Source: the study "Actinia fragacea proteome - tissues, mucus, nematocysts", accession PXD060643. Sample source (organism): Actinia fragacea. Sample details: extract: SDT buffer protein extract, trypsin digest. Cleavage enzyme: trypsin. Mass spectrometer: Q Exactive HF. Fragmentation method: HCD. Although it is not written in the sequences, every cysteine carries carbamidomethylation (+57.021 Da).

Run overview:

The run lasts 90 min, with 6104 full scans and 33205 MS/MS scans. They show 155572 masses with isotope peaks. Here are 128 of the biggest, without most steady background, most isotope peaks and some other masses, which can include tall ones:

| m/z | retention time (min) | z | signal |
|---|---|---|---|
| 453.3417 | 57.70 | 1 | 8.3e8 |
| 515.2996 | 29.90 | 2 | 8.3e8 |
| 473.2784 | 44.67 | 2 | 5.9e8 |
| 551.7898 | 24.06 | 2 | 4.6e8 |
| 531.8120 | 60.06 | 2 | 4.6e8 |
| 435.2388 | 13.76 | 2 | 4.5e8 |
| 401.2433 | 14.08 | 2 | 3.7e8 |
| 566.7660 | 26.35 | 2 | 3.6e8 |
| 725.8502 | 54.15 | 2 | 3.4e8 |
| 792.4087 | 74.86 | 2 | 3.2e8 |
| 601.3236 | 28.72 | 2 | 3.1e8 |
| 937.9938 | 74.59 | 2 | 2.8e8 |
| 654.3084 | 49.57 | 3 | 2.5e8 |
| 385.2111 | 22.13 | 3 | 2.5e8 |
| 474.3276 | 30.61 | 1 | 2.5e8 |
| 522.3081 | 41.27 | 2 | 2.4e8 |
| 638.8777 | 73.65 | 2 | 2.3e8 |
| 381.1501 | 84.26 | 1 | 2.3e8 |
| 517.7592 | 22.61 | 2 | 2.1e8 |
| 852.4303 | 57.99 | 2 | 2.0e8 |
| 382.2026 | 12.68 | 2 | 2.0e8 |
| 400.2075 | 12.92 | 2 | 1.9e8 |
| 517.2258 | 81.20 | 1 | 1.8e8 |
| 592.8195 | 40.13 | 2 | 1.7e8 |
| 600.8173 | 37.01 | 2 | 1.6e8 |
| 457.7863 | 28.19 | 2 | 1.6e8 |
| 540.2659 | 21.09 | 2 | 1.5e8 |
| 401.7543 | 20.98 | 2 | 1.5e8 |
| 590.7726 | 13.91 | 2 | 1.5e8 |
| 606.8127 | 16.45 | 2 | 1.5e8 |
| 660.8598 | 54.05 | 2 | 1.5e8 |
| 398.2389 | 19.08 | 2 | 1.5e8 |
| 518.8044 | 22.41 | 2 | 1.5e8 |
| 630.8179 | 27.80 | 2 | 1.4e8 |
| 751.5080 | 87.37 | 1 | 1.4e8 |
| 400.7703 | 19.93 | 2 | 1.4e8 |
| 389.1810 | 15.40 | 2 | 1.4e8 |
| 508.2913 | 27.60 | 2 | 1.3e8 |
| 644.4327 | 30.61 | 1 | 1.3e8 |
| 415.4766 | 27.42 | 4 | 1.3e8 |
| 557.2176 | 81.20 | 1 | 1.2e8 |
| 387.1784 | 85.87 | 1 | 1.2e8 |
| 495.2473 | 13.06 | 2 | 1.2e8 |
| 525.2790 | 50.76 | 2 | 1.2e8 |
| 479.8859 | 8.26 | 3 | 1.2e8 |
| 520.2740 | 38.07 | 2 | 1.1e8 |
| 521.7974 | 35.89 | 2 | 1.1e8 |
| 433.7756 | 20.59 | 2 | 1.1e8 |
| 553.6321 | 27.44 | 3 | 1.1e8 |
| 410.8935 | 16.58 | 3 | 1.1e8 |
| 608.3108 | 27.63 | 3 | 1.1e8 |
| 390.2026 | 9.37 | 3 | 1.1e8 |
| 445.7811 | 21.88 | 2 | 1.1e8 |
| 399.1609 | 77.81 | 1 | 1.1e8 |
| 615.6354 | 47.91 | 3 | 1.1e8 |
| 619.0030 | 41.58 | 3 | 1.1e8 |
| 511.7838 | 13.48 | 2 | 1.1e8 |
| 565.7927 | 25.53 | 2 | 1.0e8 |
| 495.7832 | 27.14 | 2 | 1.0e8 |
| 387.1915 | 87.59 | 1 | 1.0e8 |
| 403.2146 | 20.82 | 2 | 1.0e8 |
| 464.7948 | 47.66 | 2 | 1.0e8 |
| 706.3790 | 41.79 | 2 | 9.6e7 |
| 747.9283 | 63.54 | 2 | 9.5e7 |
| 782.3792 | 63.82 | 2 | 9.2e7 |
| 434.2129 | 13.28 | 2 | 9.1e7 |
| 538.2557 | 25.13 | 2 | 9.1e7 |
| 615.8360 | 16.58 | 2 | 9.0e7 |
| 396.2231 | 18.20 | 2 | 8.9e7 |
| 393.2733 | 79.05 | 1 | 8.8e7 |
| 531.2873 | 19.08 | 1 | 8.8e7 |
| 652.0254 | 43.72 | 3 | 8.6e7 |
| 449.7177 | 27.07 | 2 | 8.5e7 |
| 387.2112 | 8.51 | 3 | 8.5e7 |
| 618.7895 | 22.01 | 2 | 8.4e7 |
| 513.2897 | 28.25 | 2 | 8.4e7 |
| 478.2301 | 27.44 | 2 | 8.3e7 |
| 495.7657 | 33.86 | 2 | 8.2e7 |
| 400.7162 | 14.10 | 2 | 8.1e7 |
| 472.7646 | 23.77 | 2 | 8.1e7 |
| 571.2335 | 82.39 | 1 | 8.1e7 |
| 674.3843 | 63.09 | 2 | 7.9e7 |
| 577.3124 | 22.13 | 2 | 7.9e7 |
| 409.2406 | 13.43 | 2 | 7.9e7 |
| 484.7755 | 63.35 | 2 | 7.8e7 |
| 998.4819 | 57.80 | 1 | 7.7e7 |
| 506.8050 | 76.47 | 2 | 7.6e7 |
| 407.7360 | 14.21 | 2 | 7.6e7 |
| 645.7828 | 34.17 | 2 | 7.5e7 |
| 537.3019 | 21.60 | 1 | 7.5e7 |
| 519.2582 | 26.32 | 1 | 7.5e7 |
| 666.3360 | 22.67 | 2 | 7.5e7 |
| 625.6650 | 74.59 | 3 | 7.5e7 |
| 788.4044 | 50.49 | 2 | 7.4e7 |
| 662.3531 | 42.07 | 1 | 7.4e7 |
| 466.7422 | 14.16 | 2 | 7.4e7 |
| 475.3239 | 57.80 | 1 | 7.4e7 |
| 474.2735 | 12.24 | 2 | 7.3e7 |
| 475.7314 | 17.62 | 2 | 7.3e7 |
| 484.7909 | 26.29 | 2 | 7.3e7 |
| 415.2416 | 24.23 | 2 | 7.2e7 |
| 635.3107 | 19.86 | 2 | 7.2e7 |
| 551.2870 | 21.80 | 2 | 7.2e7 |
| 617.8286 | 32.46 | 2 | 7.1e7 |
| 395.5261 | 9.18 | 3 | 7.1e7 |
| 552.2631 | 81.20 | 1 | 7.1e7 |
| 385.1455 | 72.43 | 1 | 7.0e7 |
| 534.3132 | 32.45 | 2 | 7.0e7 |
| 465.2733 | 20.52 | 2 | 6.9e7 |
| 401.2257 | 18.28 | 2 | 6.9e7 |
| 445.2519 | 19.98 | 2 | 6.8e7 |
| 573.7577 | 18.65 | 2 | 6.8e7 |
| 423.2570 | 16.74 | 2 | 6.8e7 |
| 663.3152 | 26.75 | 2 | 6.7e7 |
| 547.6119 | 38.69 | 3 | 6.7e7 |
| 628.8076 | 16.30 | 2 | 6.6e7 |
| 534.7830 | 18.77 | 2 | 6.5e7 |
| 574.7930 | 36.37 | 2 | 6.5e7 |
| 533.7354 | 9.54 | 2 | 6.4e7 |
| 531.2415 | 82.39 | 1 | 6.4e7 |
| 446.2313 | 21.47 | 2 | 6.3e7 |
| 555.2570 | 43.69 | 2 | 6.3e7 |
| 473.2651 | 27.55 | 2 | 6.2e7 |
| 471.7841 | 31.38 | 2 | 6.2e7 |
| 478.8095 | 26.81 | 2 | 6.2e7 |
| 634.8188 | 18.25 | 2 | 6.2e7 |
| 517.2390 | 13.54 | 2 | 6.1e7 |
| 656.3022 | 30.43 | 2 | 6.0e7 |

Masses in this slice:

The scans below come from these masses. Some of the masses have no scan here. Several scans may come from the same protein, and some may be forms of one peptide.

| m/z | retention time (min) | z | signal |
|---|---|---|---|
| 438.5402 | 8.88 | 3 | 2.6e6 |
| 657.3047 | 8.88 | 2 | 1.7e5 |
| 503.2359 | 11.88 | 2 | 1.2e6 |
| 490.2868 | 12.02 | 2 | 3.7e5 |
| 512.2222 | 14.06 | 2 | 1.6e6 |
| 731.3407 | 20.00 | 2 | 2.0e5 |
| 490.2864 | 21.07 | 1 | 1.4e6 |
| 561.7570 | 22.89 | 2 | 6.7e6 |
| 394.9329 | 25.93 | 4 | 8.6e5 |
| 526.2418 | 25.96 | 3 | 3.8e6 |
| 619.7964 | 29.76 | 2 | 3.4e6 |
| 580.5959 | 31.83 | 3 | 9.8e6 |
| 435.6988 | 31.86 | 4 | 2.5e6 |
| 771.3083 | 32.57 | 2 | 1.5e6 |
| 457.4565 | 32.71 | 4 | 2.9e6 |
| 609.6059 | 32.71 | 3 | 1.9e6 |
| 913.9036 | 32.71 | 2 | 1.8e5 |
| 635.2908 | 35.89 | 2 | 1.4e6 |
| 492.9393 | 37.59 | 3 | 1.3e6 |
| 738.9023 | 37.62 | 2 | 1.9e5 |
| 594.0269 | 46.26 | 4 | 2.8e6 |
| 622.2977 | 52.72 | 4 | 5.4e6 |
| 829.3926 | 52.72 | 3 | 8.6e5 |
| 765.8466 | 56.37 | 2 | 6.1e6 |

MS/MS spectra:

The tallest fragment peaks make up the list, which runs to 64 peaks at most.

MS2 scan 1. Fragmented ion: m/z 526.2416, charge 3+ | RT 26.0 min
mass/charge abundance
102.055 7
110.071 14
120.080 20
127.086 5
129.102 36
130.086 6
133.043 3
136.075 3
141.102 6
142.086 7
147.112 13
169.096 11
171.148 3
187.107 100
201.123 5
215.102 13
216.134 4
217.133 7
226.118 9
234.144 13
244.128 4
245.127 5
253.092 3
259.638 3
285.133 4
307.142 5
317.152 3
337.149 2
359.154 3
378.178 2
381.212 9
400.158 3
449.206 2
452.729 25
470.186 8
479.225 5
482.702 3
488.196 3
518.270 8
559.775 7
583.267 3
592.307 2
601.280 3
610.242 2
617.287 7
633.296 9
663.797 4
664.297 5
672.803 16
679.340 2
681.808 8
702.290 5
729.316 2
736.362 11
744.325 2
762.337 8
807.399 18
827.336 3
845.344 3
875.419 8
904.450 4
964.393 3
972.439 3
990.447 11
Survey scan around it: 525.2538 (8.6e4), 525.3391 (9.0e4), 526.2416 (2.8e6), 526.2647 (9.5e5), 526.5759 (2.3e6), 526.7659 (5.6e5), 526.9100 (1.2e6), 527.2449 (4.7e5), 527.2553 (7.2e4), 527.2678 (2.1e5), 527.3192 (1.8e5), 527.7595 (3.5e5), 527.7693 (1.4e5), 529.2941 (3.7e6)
Ion assignments: Imm-E 102.055, Imm-H 110.071, Imm-F 120.080, y1-H2O+ 129.102, y1-NH3+ 130.086, y1+ 147.112, a2+ 187.107, b2+ 215.102, y2-H2O+ 216.134, y2+ 234.144, int(DK) 244.128, int(DH) 253.092, y4++ 259.638, b5-H2O++ 285.133, y5++ 317.152, int(DKD) 359.154, y3+ 381.212, int(DHF) 400.158, int(EDKD) 488.196, y4+ 518.270, y9++ 559.775, y10++ 617.287, y5+ 633.296, y11-H2O++ 672.803, y11++ 681.808, b6+ 702.290, y6-H2O+ 744.325, y6+ 762.337, y7+ 875.419, y8-H2O+ 972.439, y8+ 990.447
Candidate: DVEDKDLEDHFSK
Posterior probability: 99%
Protein: Glycine-rich RNA-binding protein-like isoform X1 (LOC116299049, A0A6P8I4P7, Actinia tenebrosa)

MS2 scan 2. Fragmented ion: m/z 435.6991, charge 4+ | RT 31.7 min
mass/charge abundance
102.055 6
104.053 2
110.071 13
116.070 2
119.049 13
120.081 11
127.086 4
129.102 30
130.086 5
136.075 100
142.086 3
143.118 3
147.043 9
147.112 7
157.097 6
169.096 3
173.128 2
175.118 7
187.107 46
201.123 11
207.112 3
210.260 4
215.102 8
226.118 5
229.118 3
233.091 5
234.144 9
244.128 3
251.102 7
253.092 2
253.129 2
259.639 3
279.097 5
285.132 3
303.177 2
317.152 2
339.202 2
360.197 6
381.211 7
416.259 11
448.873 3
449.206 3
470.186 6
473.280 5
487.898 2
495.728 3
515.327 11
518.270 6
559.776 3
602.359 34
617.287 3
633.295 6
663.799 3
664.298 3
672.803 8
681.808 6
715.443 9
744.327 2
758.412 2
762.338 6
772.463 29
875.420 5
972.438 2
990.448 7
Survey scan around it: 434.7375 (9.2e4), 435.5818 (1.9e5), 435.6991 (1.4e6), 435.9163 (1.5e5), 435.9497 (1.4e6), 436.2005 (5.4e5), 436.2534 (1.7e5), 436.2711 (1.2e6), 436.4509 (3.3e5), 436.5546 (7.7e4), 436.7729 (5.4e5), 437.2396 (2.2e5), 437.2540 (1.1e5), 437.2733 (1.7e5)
Relative to scan 1, this peptide measures about 163.06 Da heavier. The peaks in common include scan 1's y5+, y5++, y6+, y7+, y8+, y9++, y10++ and y11++.
Ion assignments: Imm-E 102.055, Imm-H 110.071, Imm-F 120.081, y1-H2O+ 129.102, y1-NH3+ 130.086, Imm-Y 136.075, y1+ 147.112, int(DV-CO) 187.107, int(VE-CO) 201.123, int(DV) 215.102, int(VE) 229.118, y2+ 234.144, int(DK) 244.128, a2+ 251.102, int(DH) 253.092, y4++ 259.639, b2+ 279.097, int(HF) 285.132, y5++ 317.152, y3+ 381.211, y12+++ 487.898, y8++ 495.728, y4+ 518.270, y9++ 559.776, y10++ 617.287, y5+ 633.295, y11-H2O++ 672.803, y11++ 681.808, y6-H2O+ 744.327, y6+ 762.338, y7+ 875.420, y8-H2O+ 972.438, y8+ 990.448
Candidate: YDVEDKDLEDHFSK
Posterior probability: 99%
Protein: Glycine-rich RNA-binding protein-like isoform X1 (LOC116299049, A0A6P8I4P7, Actinia tenebrosa)

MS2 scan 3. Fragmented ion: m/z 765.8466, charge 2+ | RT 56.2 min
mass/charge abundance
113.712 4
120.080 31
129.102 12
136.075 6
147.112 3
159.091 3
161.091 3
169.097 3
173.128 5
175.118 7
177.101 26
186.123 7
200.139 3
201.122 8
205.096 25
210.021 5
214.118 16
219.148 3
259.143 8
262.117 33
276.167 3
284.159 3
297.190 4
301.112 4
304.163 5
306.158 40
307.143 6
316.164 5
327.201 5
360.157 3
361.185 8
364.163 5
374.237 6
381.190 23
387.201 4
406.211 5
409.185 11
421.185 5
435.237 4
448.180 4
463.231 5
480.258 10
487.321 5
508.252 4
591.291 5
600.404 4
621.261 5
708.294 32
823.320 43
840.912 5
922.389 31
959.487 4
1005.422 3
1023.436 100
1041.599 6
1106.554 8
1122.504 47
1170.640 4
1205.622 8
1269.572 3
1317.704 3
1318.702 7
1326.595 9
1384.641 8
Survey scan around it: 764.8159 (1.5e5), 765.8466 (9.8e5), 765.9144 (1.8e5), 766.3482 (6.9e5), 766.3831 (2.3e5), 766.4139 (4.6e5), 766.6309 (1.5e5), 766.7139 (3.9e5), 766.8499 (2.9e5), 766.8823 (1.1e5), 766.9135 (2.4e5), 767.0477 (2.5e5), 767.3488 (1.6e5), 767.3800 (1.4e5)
Ion assignments: Imm-F 120.080, int(VT-CO) 173.128, y1+ 175.118, a2+ 177.101, int(VT) 201.122, b2+ 205.096, b3+ 262.117, int(GFV) 304.163, y2+ 306.158, a4+ 381.190, b4+ 409.185, y3+ 421.185, a5+ 480.258, b5+ 508.252, b6-H2O+ 591.291, y5+ 621.261, y6+ 708.294, y7+ 823.320, y8+ 922.389, y9-H2O+ 1005.422, y9+ 1023.436, y10+ 1122.504, y11+ 1269.572, y12+ 1326.595
Candidate: GFGFVTVDSAEDMR
Posterior probability: 99%
Protein: Glycine-rich RNA-binding protein-like isoform X1 (LOC116299049, A0A6P8I4P7, Actinia tenebrosa)

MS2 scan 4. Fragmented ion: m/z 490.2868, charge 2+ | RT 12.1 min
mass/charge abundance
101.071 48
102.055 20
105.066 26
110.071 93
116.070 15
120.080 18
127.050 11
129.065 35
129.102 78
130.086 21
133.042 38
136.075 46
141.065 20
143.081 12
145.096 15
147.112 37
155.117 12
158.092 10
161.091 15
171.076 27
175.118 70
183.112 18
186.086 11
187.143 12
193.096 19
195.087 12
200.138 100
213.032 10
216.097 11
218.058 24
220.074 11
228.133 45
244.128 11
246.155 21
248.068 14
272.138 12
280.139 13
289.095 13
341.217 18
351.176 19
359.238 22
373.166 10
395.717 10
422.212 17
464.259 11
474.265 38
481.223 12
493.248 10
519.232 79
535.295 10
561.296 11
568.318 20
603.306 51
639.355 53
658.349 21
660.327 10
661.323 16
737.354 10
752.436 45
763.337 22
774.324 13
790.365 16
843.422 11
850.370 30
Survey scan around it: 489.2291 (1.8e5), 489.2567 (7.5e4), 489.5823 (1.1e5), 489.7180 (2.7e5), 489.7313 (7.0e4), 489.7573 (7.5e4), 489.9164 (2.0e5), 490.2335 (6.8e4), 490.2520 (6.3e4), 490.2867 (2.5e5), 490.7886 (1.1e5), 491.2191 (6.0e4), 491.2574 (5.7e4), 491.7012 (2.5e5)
Ion assignments: Imm-H 110.071, y1-H2O+ 129.102, y1-NH3+ 130.086, y1+ 147.112, a2+ 200.138, b2+ 228.133, int(AAH) 280.139, b3+ 341.217, int(AAHA) 351.176, y6+ 568.318, y7+ 639.355, y8+ 752.436
Candidate: NLIAAHAAAK
Posterior probability: 70%
Protein: Formin-like protein 20 (LOC116291975, A0A6P8HF87, Actinia tenebrosa), if the peptide is right

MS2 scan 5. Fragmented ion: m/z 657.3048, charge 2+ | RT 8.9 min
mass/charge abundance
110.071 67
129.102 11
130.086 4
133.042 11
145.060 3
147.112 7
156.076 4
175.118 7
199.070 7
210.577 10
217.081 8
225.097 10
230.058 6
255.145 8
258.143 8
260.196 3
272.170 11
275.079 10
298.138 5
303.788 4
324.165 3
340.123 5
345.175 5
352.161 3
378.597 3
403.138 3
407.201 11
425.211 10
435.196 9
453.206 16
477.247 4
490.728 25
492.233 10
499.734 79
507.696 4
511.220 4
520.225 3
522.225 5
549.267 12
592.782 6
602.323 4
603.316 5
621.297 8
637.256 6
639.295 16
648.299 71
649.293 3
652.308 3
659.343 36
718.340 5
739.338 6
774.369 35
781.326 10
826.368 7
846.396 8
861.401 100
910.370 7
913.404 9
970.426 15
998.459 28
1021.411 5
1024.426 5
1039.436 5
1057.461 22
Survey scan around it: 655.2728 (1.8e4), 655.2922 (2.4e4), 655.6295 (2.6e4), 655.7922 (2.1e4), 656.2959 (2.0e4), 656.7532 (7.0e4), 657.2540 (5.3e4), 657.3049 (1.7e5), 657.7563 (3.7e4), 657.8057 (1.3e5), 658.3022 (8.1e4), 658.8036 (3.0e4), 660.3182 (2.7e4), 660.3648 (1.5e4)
Ion assignments: Imm-H 110.071, int(GS) 145.060, y1+ 175.118, b2-H2O+ 199.070, b2+ 217.081, int(HS) 225.097, y2-NH3+ 255.145, y2+ 272.170, b3-H2O+ 298.138, int(SVH) 324.165, int(HSD) 340.123, a4+ 425.211, b4-H2O+ 435.196, b4+ 453.206, y10-H2O++ 490.728, y10++ 499.734, b5-H2O+ 522.225, y11++ 549.267, y12++ 592.782, y6+ 602.323, b6-H2O+ 637.256, precursor-H2O++ 648.299, y7+ 659.343, y8+ 774.369, y9+ 861.401, y10+ 998.459, b11-H2O+ 1024.426
Candidate: ESVHSDGGSSVPR
Posterior probability: 99%
Protein: Uncharacterized protein LOC116308308 isoform X1 (LOC116308308, A0A6P8J4E8, Actinia tenebrosa)

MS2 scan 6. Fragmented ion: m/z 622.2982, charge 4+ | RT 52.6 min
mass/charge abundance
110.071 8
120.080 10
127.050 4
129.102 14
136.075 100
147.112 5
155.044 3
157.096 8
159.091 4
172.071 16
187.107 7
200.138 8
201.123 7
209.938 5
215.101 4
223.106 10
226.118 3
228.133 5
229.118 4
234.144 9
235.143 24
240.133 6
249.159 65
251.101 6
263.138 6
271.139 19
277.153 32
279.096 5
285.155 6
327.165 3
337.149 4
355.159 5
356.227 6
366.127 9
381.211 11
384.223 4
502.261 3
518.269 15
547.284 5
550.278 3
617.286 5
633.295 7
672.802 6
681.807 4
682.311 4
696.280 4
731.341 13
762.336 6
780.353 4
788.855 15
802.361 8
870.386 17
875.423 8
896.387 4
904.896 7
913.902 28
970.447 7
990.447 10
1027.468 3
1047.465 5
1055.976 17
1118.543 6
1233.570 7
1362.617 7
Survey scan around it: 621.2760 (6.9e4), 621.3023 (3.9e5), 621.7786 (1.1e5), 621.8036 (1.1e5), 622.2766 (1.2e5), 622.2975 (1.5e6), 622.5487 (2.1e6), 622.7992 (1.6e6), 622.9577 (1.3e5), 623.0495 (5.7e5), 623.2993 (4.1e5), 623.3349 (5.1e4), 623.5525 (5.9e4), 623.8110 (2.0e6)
Relative to scan 2, this peptide measures about 746.40 Da heavier. The peaks in common include that scan's y3+, y4+, y5+, y6+, y7+, y8+, y10++ and y11++.
Ion assignments: Imm-H 110.071, Imm-F 120.080, y1-H2O+ 129.102, Imm-Y 136.075, y1+ 147.112, int(VG) 157.096, int(GN) 172.071, int(DV-CO) 187.107, int(NL-CO) 200.138, int(LS) 201.123, int(DV) 215.101, int(SY-CO) 223.106, int(NL) 228.133, int(VE) 229.118, y2+ 234.144, int(YV-CO) 235.143, a2+ 249.159, int(SY) 251.101, int(YV) 263.138, int(VGN) 271.139, b2+ 277.153, int(YD) 279.096, int(GNL) 285.155, int(SYD) 366.127, y3+ 381.211, int(VGNL) 384.223, y4+ 518.269, b5+ 547.284, y10++ 617.286, y5+ 633.295, y11-H2O++ 672.802, y11++ 681.807, y11++ iso1 682.311, y12++ 731.341, y6+ 762.336, y13++ 788.855, y14++ 870.386, y7+ 875.423, y15-H2O++ 904.896, y15++ 913.902, y16++ 970.447, y8+ 990.447, y17++ 1027.468, y18-NH3++ 1047.465, y18++ 1055.976, y9+ 1118.543, y10+ 1233.570, y11+ 1362.617
Candidate: IYVGNLSYDVEDKDLEDHFSK
Posterior probability: 99%
Protein: Glycine-rich RNA-binding protein-like isoform X1 (LOC116299049, A0A6P8I4P7, Actinia tenebrosa)

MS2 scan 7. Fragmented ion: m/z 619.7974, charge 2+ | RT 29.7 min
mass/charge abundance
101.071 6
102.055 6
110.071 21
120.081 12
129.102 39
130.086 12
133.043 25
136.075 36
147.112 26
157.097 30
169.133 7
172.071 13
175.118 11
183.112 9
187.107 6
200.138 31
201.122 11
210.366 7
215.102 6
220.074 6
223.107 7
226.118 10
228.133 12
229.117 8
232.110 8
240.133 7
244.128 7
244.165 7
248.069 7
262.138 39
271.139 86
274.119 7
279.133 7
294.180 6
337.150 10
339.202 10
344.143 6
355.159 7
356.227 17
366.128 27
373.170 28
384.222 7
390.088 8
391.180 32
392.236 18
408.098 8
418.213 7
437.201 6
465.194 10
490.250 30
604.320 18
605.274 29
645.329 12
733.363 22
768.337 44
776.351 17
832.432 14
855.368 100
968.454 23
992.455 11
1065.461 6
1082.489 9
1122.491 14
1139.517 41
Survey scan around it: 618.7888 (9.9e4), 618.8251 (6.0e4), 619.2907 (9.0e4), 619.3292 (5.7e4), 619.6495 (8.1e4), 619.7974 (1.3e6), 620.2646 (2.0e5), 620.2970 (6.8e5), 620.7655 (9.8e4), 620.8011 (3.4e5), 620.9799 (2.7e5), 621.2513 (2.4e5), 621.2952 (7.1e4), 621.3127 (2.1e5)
Ion assignments: Imm-E 102.055, a2+ 129.102, y1-NH3+ 130.086, Imm-Y 136.075, y1+ 147.112, b2+ 157.097, int(GN) 172.071, int(LS-H2O) 183.112, int(DV-CO) 187.107, int(NL-CO) 200.138, int(LS) 201.122, int(DV) 215.102, int(NL) 228.133, int(VE) 229.117, y2-H2O+ 244.128, y2+ 262.138, b3+ 271.139, int(DVE) 344.143, a4+ 356.227, int(SYD) 366.128, y3-H2O+ 373.170, b4+ 384.222, y3+ 391.180, int(SYDV) 465.194, y4+ 490.250, y5+ 605.274, y6+ 768.337, y7+ 855.368, y8+ 968.454, y9-NH3+ 1065.461, y9+ 1082.489, y10-NH3+ 1122.491, y10+ 1139.517
Candidate: VGNLSYDVEDK
Posterior probability: 99%
Protein: Glycine-rich RNA-binding protein-like isoform X1 (LOC116299049, A0A6P8I4P7, Actinia tenebrosa)

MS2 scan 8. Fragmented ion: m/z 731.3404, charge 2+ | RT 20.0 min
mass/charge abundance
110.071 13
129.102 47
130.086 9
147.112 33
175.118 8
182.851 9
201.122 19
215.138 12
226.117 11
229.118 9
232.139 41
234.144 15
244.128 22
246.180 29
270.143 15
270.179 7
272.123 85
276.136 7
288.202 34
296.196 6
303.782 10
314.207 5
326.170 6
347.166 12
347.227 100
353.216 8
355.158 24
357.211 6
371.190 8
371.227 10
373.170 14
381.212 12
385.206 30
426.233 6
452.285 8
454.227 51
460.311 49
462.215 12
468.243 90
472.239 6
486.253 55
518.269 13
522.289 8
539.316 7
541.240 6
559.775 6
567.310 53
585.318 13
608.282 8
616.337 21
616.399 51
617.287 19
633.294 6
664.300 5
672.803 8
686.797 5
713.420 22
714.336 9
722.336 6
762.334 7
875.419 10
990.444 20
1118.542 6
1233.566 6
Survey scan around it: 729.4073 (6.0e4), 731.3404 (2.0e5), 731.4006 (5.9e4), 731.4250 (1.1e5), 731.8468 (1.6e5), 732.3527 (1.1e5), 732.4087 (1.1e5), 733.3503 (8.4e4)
Compared with scan 1, the neutral mass is about 115.04 Da lighter. Shared peaks include scan 1's y3+, y4+, y5+, y6+, y7+, y8+, y9++ and y10++.
Ion assignments: Imm-H 110.071, y1-H2O+ 129.102, y1-NH3+ 130.086, y1+ 147.112, a2+ 201.122, b2+ 229.118, y2+ 234.144, int(EDK-H2O) 355.158, int(KDL) 357.211, int(EDK) 373.170, y3+ 381.212, b4-H2O+ 454.227, b4+ 472.239, int(KDLE) 486.253, y4+ 518.269, b9++ 541.240, y9++ 559.775, y10-H2O++ 608.282, y10++ 617.287, y5+ 633.294, y11-H2O++ 672.803, precursor-H2O++ 722.336, y6+ 762.334, y7+ 875.419, y8+ 990.444, y9+ 1118.542, y10+ 1233.566
Candidate: VEDKDLEDHFSK
Posterior probability: 99%
Protein: Glycine-rich RNA-binding protein-like isoform X1 (LOC116299049, A0A6P8I4P7, Actinia tenebrosa)

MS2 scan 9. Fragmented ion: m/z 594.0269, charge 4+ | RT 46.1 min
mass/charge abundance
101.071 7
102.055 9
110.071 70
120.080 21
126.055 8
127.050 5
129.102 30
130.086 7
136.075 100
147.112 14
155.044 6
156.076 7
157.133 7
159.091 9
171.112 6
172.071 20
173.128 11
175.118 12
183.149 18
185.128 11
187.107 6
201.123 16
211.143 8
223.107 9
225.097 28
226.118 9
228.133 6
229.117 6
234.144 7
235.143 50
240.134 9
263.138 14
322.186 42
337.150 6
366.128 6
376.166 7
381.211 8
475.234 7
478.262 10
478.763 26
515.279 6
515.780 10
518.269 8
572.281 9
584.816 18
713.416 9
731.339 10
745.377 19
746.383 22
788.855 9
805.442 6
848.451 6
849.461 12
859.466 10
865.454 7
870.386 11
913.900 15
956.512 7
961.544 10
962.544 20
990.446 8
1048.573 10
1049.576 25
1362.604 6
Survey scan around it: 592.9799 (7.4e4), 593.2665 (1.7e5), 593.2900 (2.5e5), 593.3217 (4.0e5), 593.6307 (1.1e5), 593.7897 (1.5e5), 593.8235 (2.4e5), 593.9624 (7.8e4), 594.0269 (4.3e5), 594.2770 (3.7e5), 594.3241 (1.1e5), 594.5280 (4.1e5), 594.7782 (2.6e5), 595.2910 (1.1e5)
Relative to scan 6, this peptide measures about 113.09 Da lighter. Shared peaks include scan 6's y3+, y4+, y8+, y11+, y12++, y13++, y14++ and y15++.
Ion assignments: Imm-E 102.055, Imm-H 110.071, Imm-F 120.080, y1-H2O+ 129.102, y1-NH3+ 130.086, Imm-Y 136.075, y1+ 147.112, y2+ 234.144, a2+ 235.143, b2+ 263.138, int(SYD) 366.128, y3+ 381.211, y4+ 518.269, y12++ 731.339, y13++ 788.855, y14++ 870.386, y15++ 913.900, y8+ 990.446, y11+ 1362.604
Candidate: YVGNLSYDVEDKDLEDHFSK
Posterior probability: 98%
Protein: Glycine-rich RNA-binding protein-like isoform X1 (LOC116299049, A0A6P8I4P7, Actinia tenebrosa)

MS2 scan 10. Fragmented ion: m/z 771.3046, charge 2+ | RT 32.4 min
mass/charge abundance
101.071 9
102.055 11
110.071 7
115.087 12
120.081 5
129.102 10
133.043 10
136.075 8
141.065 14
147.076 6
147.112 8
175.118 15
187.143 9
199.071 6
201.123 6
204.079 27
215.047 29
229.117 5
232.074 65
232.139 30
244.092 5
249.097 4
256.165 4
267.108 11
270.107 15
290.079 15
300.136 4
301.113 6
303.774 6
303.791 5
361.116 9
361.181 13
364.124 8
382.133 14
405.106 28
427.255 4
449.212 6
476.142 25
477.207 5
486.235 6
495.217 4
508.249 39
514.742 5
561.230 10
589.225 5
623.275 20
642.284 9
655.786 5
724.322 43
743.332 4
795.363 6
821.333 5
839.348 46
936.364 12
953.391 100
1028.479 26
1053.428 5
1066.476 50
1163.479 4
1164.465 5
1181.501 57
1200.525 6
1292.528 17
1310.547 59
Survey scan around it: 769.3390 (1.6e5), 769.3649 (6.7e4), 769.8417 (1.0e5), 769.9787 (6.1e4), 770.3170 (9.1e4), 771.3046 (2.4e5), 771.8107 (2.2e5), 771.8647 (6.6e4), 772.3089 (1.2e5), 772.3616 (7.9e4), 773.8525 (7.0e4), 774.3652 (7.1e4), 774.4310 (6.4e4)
Ion assignments: Imm-E 102.055, Imm-F 120.081, Imm-C(cam) 133.043, y1+ 175.118, int(DL-CO) 201.123, a2+ 204.079, int(DL) 229.117, b2+ 232.074, y2+ 232.139, int(CE) 290.079, b3+ 361.116, y3+ 361.181, int(CED) 405.106, b4+ 476.142, y4+ 508.249, a5+ 561.230, b5+ 589.225, y5+ 623.275, y6+ 724.322, y7-H2O+ 821.333, y7+ 839.348, y8-NH3+ 936.364, y8+ 953.391, y9+ 1066.476, y10-NH3+ 1164.465, y10+ 1181.501, y11-H2O+ 1292.528, y11+ 1310.547
Candidate: ACEDLNDTDFEGR
Posterior probability: 90%
Protein: Glycine-rich RNA-binding protein-like isoform X1 (LOC116299049, A0A6P8I4P7, Actinia tenebrosa)

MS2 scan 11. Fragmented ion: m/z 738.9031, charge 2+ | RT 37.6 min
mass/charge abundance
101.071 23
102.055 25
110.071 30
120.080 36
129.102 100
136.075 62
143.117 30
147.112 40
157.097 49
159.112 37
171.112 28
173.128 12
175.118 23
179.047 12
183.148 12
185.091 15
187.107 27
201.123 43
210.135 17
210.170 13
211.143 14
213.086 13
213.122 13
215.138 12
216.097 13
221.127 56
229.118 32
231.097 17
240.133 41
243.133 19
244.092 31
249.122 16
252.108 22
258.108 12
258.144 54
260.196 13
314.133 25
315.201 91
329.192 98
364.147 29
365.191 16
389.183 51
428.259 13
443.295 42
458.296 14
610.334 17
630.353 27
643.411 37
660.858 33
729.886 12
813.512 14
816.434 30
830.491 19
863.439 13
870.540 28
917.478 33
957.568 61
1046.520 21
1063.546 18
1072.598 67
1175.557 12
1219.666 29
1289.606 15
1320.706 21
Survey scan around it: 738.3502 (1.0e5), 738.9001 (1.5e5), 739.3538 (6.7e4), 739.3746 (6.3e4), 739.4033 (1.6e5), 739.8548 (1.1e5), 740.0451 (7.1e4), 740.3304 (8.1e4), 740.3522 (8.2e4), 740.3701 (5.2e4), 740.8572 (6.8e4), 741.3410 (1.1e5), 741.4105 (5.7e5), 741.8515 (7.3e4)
Ion assignments: Imm-F 120.080, a2+ 129.102, int(GI-CO) 143.117, y1+ 147.112, b2+ 157.097, int(GI) 171.112, y2-NH3+ 201.123, int(TF-CO) 221.127, b3-H2O+ 240.133, int(TF) 249.122, b3+ 258.144, y3+ 315.201, int(TFD) 364.147, y4+ 443.295, y12++ 610.334, y6+ 643.411, y13++ 660.858, y8+ 813.512, y9+ 870.540, y10+ 957.568, y11+ 1072.598, y12+ 1219.666, y13+ 1320.706
Candidate: GVTFDSGGISIKPAK
Posterior probability: 99%
Protein: Cytosol aminopeptidase (LOC116296827, A0A6P8I6X4, Actinia tenebrosa)

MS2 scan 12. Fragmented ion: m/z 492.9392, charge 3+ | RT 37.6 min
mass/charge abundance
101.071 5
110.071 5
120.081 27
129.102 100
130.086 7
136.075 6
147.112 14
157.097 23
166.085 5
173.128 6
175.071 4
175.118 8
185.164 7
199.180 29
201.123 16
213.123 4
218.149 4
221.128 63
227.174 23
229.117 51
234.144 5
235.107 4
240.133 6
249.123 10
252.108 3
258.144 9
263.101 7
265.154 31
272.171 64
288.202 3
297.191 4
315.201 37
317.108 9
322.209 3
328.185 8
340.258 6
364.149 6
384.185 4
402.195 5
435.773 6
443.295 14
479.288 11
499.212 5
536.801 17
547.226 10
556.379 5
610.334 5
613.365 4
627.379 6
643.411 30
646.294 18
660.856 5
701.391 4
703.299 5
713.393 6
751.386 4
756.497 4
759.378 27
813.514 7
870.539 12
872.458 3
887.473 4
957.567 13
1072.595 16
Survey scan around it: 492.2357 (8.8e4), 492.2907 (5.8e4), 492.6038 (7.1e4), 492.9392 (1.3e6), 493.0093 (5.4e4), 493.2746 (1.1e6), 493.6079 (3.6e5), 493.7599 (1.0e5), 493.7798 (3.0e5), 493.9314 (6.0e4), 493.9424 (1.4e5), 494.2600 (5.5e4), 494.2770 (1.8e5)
The same neutral mass as scan 11, in a different charge state and at about the same time. Recurring here: scan 11's y4+, y6+, y8+, y9+, y10+, y11+, y12++ and y13++.
Ion assignments: Imm-F 120.081, a2+ 129.102, y1-NH3+ 130.086, y1+ 147.112, b2+ 157.097, y2-NH3+ 201.123, y2+ 218.149, int(TF-CO) 221.128, int(FD-CO) 235.107, b3-H2O+ 240.133, int(TF) 249.123, b3+ 258.144, int(FD) 263.101, y3-H2O+ 297.191, y3+ 315.201, int(DSGG) 317.108, y6++ 322.209, int(TFD) 364.149, y9++ 435.773, y4+ 443.295, y10++ 479.288, y11++ 536.801, y5+ 556.379, y12++ 610.334, y6+ 643.411, y13++ 660.856, y14-H2O++ 701.391, b8-H2O+ 703.299, y7+ 756.497, y8+ 813.514, y9+ 870.539, y10+ 957.567, y11+ 1072.595
Candidate: GVTFDSGGISIKPAK
Posterior probability: 99%
Protein: Cytosol aminopeptidase (LOC116296827, A0A6P8I6X4, Actinia tenebrosa)

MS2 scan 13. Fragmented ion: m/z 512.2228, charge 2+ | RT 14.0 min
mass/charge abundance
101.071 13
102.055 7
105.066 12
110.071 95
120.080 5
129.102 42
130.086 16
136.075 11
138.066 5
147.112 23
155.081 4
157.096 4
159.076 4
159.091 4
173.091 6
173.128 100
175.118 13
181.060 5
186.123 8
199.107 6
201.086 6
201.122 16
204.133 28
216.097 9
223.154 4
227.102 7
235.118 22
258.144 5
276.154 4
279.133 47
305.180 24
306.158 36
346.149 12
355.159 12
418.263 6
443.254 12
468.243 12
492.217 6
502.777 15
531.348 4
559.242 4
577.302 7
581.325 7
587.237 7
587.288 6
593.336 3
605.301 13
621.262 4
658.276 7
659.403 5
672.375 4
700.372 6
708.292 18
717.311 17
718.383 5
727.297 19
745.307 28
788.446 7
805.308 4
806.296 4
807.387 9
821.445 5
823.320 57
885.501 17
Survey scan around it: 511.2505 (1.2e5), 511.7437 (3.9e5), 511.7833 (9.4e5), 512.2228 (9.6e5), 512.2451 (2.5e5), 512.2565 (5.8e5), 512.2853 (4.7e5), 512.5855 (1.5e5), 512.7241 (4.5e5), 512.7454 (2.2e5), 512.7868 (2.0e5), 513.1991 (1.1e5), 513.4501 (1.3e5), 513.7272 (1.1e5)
Compared with scan 3, this peptide measures about 507.25 Da lighter. The peaks in common include that scan's y1+, y2+, y5+, y6+ and y7+.
Ion assignments: Imm-E 102.055, a2+ 173.128, y1+ 175.118, b2+ 201.122, y2+ 306.158, y5+ 621.262, y6+ 708.292, y7-H2O+ 805.308, y7-NH3+ 806.296, y7+ 823.320
Candidate: TVDSAEDMR
Posterior probability: 99%
Protein: Glycine-rich RNA-binding protein-like isoform X1 (LOC116299049, A0A6P8I4P7, Actinia tenebrosa)

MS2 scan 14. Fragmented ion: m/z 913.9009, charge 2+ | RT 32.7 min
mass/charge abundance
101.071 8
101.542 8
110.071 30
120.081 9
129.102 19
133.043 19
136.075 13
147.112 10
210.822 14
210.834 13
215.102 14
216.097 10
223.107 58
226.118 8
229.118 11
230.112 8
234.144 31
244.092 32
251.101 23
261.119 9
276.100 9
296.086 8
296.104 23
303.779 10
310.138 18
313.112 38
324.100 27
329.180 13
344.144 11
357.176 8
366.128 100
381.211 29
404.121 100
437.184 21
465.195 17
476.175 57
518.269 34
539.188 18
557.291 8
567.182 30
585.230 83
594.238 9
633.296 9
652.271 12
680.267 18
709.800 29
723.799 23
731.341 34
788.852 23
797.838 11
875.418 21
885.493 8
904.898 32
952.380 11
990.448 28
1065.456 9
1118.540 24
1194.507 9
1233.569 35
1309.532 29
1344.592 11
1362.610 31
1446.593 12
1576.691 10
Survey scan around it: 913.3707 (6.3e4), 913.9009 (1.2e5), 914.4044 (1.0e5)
Relative to scan 2, the neutral mass is about 87.02 Da heavier. The peaks in common include scan 2's y1+, y2+, y3+, y4+, y5+, y7+ and y8+.
Ion assignments: Imm-H 110.071, Imm-F 120.081, y1-H2O+ 129.102, Imm-Y 136.075, y1+ 147.112, int(DV) 215.102, a2+ 223.107, int(VE) 229.118, y2+ 234.144, b2+ 251.101, int(DVE) 344.144, b3+ 366.128, y3+ 381.211, b4+ 465.195, y4+ 518.269, b5+ 594.238, y5+ 633.296, b12++ 723.799, y12++ 731.341, y13++ 788.852, y7+ 875.418, precursor-H2O++ 904.898, b8+ 952.380, y8+ 990.448, b9+ 1065.456, y9+ 1118.540, b10+ 1194.507, y10+ 1233.569, b11+ 1309.532, y11-H2O+ 1344.592, y11+ 1362.610, b12+ 1446.593, y13+ 1576.691
Candidate: SYDVEDKDLEDHFSK
Posterior probability: 99%
Protein: Glycine-rich RNA-binding protein-like isoform X1 (LOC116299049, A0A6P8I4P7, Actinia tenebrosa)

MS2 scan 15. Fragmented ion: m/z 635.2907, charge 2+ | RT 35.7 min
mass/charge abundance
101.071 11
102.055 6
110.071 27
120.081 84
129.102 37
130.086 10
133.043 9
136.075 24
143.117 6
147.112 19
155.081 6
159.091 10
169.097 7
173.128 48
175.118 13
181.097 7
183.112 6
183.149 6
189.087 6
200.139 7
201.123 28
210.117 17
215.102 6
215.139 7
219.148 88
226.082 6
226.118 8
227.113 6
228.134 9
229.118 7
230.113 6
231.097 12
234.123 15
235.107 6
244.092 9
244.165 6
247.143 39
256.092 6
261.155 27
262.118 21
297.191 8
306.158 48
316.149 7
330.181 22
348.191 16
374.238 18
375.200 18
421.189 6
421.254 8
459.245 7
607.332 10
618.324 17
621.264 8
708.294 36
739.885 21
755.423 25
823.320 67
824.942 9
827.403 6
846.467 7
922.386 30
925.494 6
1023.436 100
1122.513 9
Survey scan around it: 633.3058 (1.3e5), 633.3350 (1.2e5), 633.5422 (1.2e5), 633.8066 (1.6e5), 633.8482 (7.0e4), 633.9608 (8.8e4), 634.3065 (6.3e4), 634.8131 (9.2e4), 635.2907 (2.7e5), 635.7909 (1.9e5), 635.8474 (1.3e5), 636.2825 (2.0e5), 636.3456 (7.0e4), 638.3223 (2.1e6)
Relative to scan 13, this peptide measures about 246.14 Da heavier. The peaks in common include scan 13's y1+, y2+, y5+, y6+ and y7+.
Ion assignments: Imm-E 102.055, Imm-F 120.081, int(VT-CO) 173.128, y1+ 175.118, int(VT-H2O) 183.112, int(VT) 201.123, int(VD) 215.102, a2+ 219.148, b2+ 247.143, y2+ 306.158, int(TVD) 316.149, b3-H2O+ 330.181, b3+ 348.191, y3+ 421.189, y5+ 621.264, y6+ 708.294, y7+ 823.320, y8+ 922.386, y9+ 1023.436, y10+ 1122.513
Candidate: FVTVDSAEDMR
Posterior probability: 99%
Protein: Glycine-rich RNA-binding protein-like isoform X1 (LOC116299049, A0A6P8I4P7, Actinia tenebrosa)

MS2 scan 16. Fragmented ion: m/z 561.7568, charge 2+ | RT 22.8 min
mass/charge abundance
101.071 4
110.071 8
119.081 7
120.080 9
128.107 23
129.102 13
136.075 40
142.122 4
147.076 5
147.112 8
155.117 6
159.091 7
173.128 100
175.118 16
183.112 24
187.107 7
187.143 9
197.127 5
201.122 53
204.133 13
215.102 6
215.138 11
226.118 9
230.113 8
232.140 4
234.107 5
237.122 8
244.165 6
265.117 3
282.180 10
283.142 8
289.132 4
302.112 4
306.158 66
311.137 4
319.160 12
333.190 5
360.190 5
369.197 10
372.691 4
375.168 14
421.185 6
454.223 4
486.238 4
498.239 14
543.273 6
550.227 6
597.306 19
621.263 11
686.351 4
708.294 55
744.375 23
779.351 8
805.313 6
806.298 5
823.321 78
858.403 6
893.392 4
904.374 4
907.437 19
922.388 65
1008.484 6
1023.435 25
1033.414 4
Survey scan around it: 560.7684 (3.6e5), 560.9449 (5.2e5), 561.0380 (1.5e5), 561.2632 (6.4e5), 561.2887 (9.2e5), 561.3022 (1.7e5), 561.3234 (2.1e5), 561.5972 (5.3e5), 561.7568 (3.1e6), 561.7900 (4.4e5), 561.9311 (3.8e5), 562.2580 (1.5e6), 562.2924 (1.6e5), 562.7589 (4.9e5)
Compared with scan 13, this peptide measures about 99.07 Da heavier. Recurring here: that scan's y1+, y2+, y5+, y6+ and y7+.
Ion assignments: a2+ 173.128, y1+ 175.118, b2-H2O+ 183.112, int(VD-CO) 187.107, b2+ 201.122, int(VD) 215.102, b3-H2O+ 282.180, y2-NH3+ 289.132, y2+ 306.158, y5++ 311.137, y3+ 421.185, y4+ 550.227, y5+ 621.263, y6+ 708.294, y7-H2O+ 805.313, y7-NH3+ 806.298, y7+ 823.321, y8-H2O+ 904.374, y8+ 922.388, y9+ 1023.435
Candidate: VTVDSAEDMR
Posterior probability: 99%
Protein: Glycine-rich RNA-binding protein-like isoform X1 (LOC116299049, A0A6P8I4P7, Actinia tenebrosa)

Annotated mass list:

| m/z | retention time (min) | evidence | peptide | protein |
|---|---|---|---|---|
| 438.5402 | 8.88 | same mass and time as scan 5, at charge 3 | ESVHSDGGSSVPR | Uncharacterized protein LOC116308308 isoform X1 (A0A6P8J4E8) |
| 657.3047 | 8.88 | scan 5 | ESVHSDGGSSVPR | Uncharacterized protein LOC116308308 isoform X1 (A0A6P8J4E8) |
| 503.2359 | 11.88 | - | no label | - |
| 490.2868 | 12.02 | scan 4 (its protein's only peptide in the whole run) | NLIAAHAAAK (uncertain) | Formin-like protein 20 (A0A6P8HF87), if the peptide is right (rests on one peptide) |
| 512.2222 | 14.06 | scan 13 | TVDSAEDMR | Glycine-rich RNA-binding protein-like isoform X1 (A0A6P8I4P7) |
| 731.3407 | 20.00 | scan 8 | VEDKDLEDHFSK | Glycine-rich RNA-binding protein-like isoform X1 (A0A6P8I4P7) |
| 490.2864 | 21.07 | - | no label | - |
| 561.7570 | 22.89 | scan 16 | VTVDSAEDMR | Glycine-rich RNA-binding protein-like isoform X1 (A0A6P8I4P7) |
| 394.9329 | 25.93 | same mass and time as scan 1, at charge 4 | DVEDKDLEDHFSK | Glycine-rich RNA-binding protein-like isoform X1 (A0A6P8I4P7) |
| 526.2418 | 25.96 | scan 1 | DVEDKDLEDHFSK | Glycine-rich RNA-binding protein-like isoform X1 (A0A6P8I4P7) |
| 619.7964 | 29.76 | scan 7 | VGNLSYDVEDK | Glycine-rich RNA-binding protein-like isoform X1 (A0A6P8I4P7) |
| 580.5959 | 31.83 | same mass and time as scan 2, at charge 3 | YDVEDKDLEDHFSK | Glycine-rich RNA-binding protein-like isoform X1 (A0A6P8I4P7) |
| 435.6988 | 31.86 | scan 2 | YDVEDKDLEDHFSK | Glycine-rich RNA-binding protein-like isoform X1 (A0A6P8I4P7) |
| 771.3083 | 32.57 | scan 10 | ACEDLNDTDFEGR | Glycine-rich RNA-binding protein-like isoform X1 (A0A6P8I4P7) |
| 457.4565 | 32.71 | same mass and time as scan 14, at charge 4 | SYDVEDKDLEDHFSK | Glycine-rich RNA-binding protein-like isoform X1 (A0A6P8I4P7) |
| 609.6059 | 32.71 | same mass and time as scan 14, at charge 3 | SYDVEDKDLEDHFSK | Glycine-rich RNA-binding protein-like isoform X1 (A0A6P8I4P7) |
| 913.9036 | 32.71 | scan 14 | SYDVEDKDLEDHFSK | Glycine-rich RNA-binding protein-like isoform X1 (A0A6P8I4P7) |
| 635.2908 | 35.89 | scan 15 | FVTVDSAEDMR | Glycine-rich RNA-binding protein-like isoform X1 (A0A6P8I4P7) |
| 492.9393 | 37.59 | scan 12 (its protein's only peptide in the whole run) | GVTFDSGGISIKPAK | Cytosol aminopeptidase (A0A6P8I6X4) (rests on one peptide) |
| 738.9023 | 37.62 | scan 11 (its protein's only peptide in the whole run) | GVTFDSGGISIKPAK | Cytosol aminopeptidase (A0A6P8I6X4) (rests on one peptide) |
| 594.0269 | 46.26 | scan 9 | YVGNLSYDVEDKDLEDHFSK | Glycine-rich RNA-binding protein-like isoform X1 (A0A6P8I4P7) |
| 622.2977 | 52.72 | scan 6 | IYVGNLSYDVEDKDLEDHFSK | Glycine-rich RNA-binding protein-like isoform X1 (A0A6P8I4P7) |
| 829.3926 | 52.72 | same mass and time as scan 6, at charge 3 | IYVGNLSYDVEDKDLEDHFSK | Glycine-rich RNA-binding protein-like isoform X1 (A0A6P8I4P7) |
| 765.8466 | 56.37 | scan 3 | GFGFVTVDSAEDMR | Glycine-rich RNA-binding protein-like isoform X1 (A0A6P8I4P7) |

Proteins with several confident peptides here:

- Scans 1, 2, 3, 6, 7, 8, 9, 10, 13, 14, 15 and 16: 12 peptides of Glycine-rich RNA-binding protein-like isoform X1 (LOC116299049, A0A6P8I4P7, Actinia tenebrosa). These scans cover residues 8-28, 47-60 and 62-74 of its 188 residues.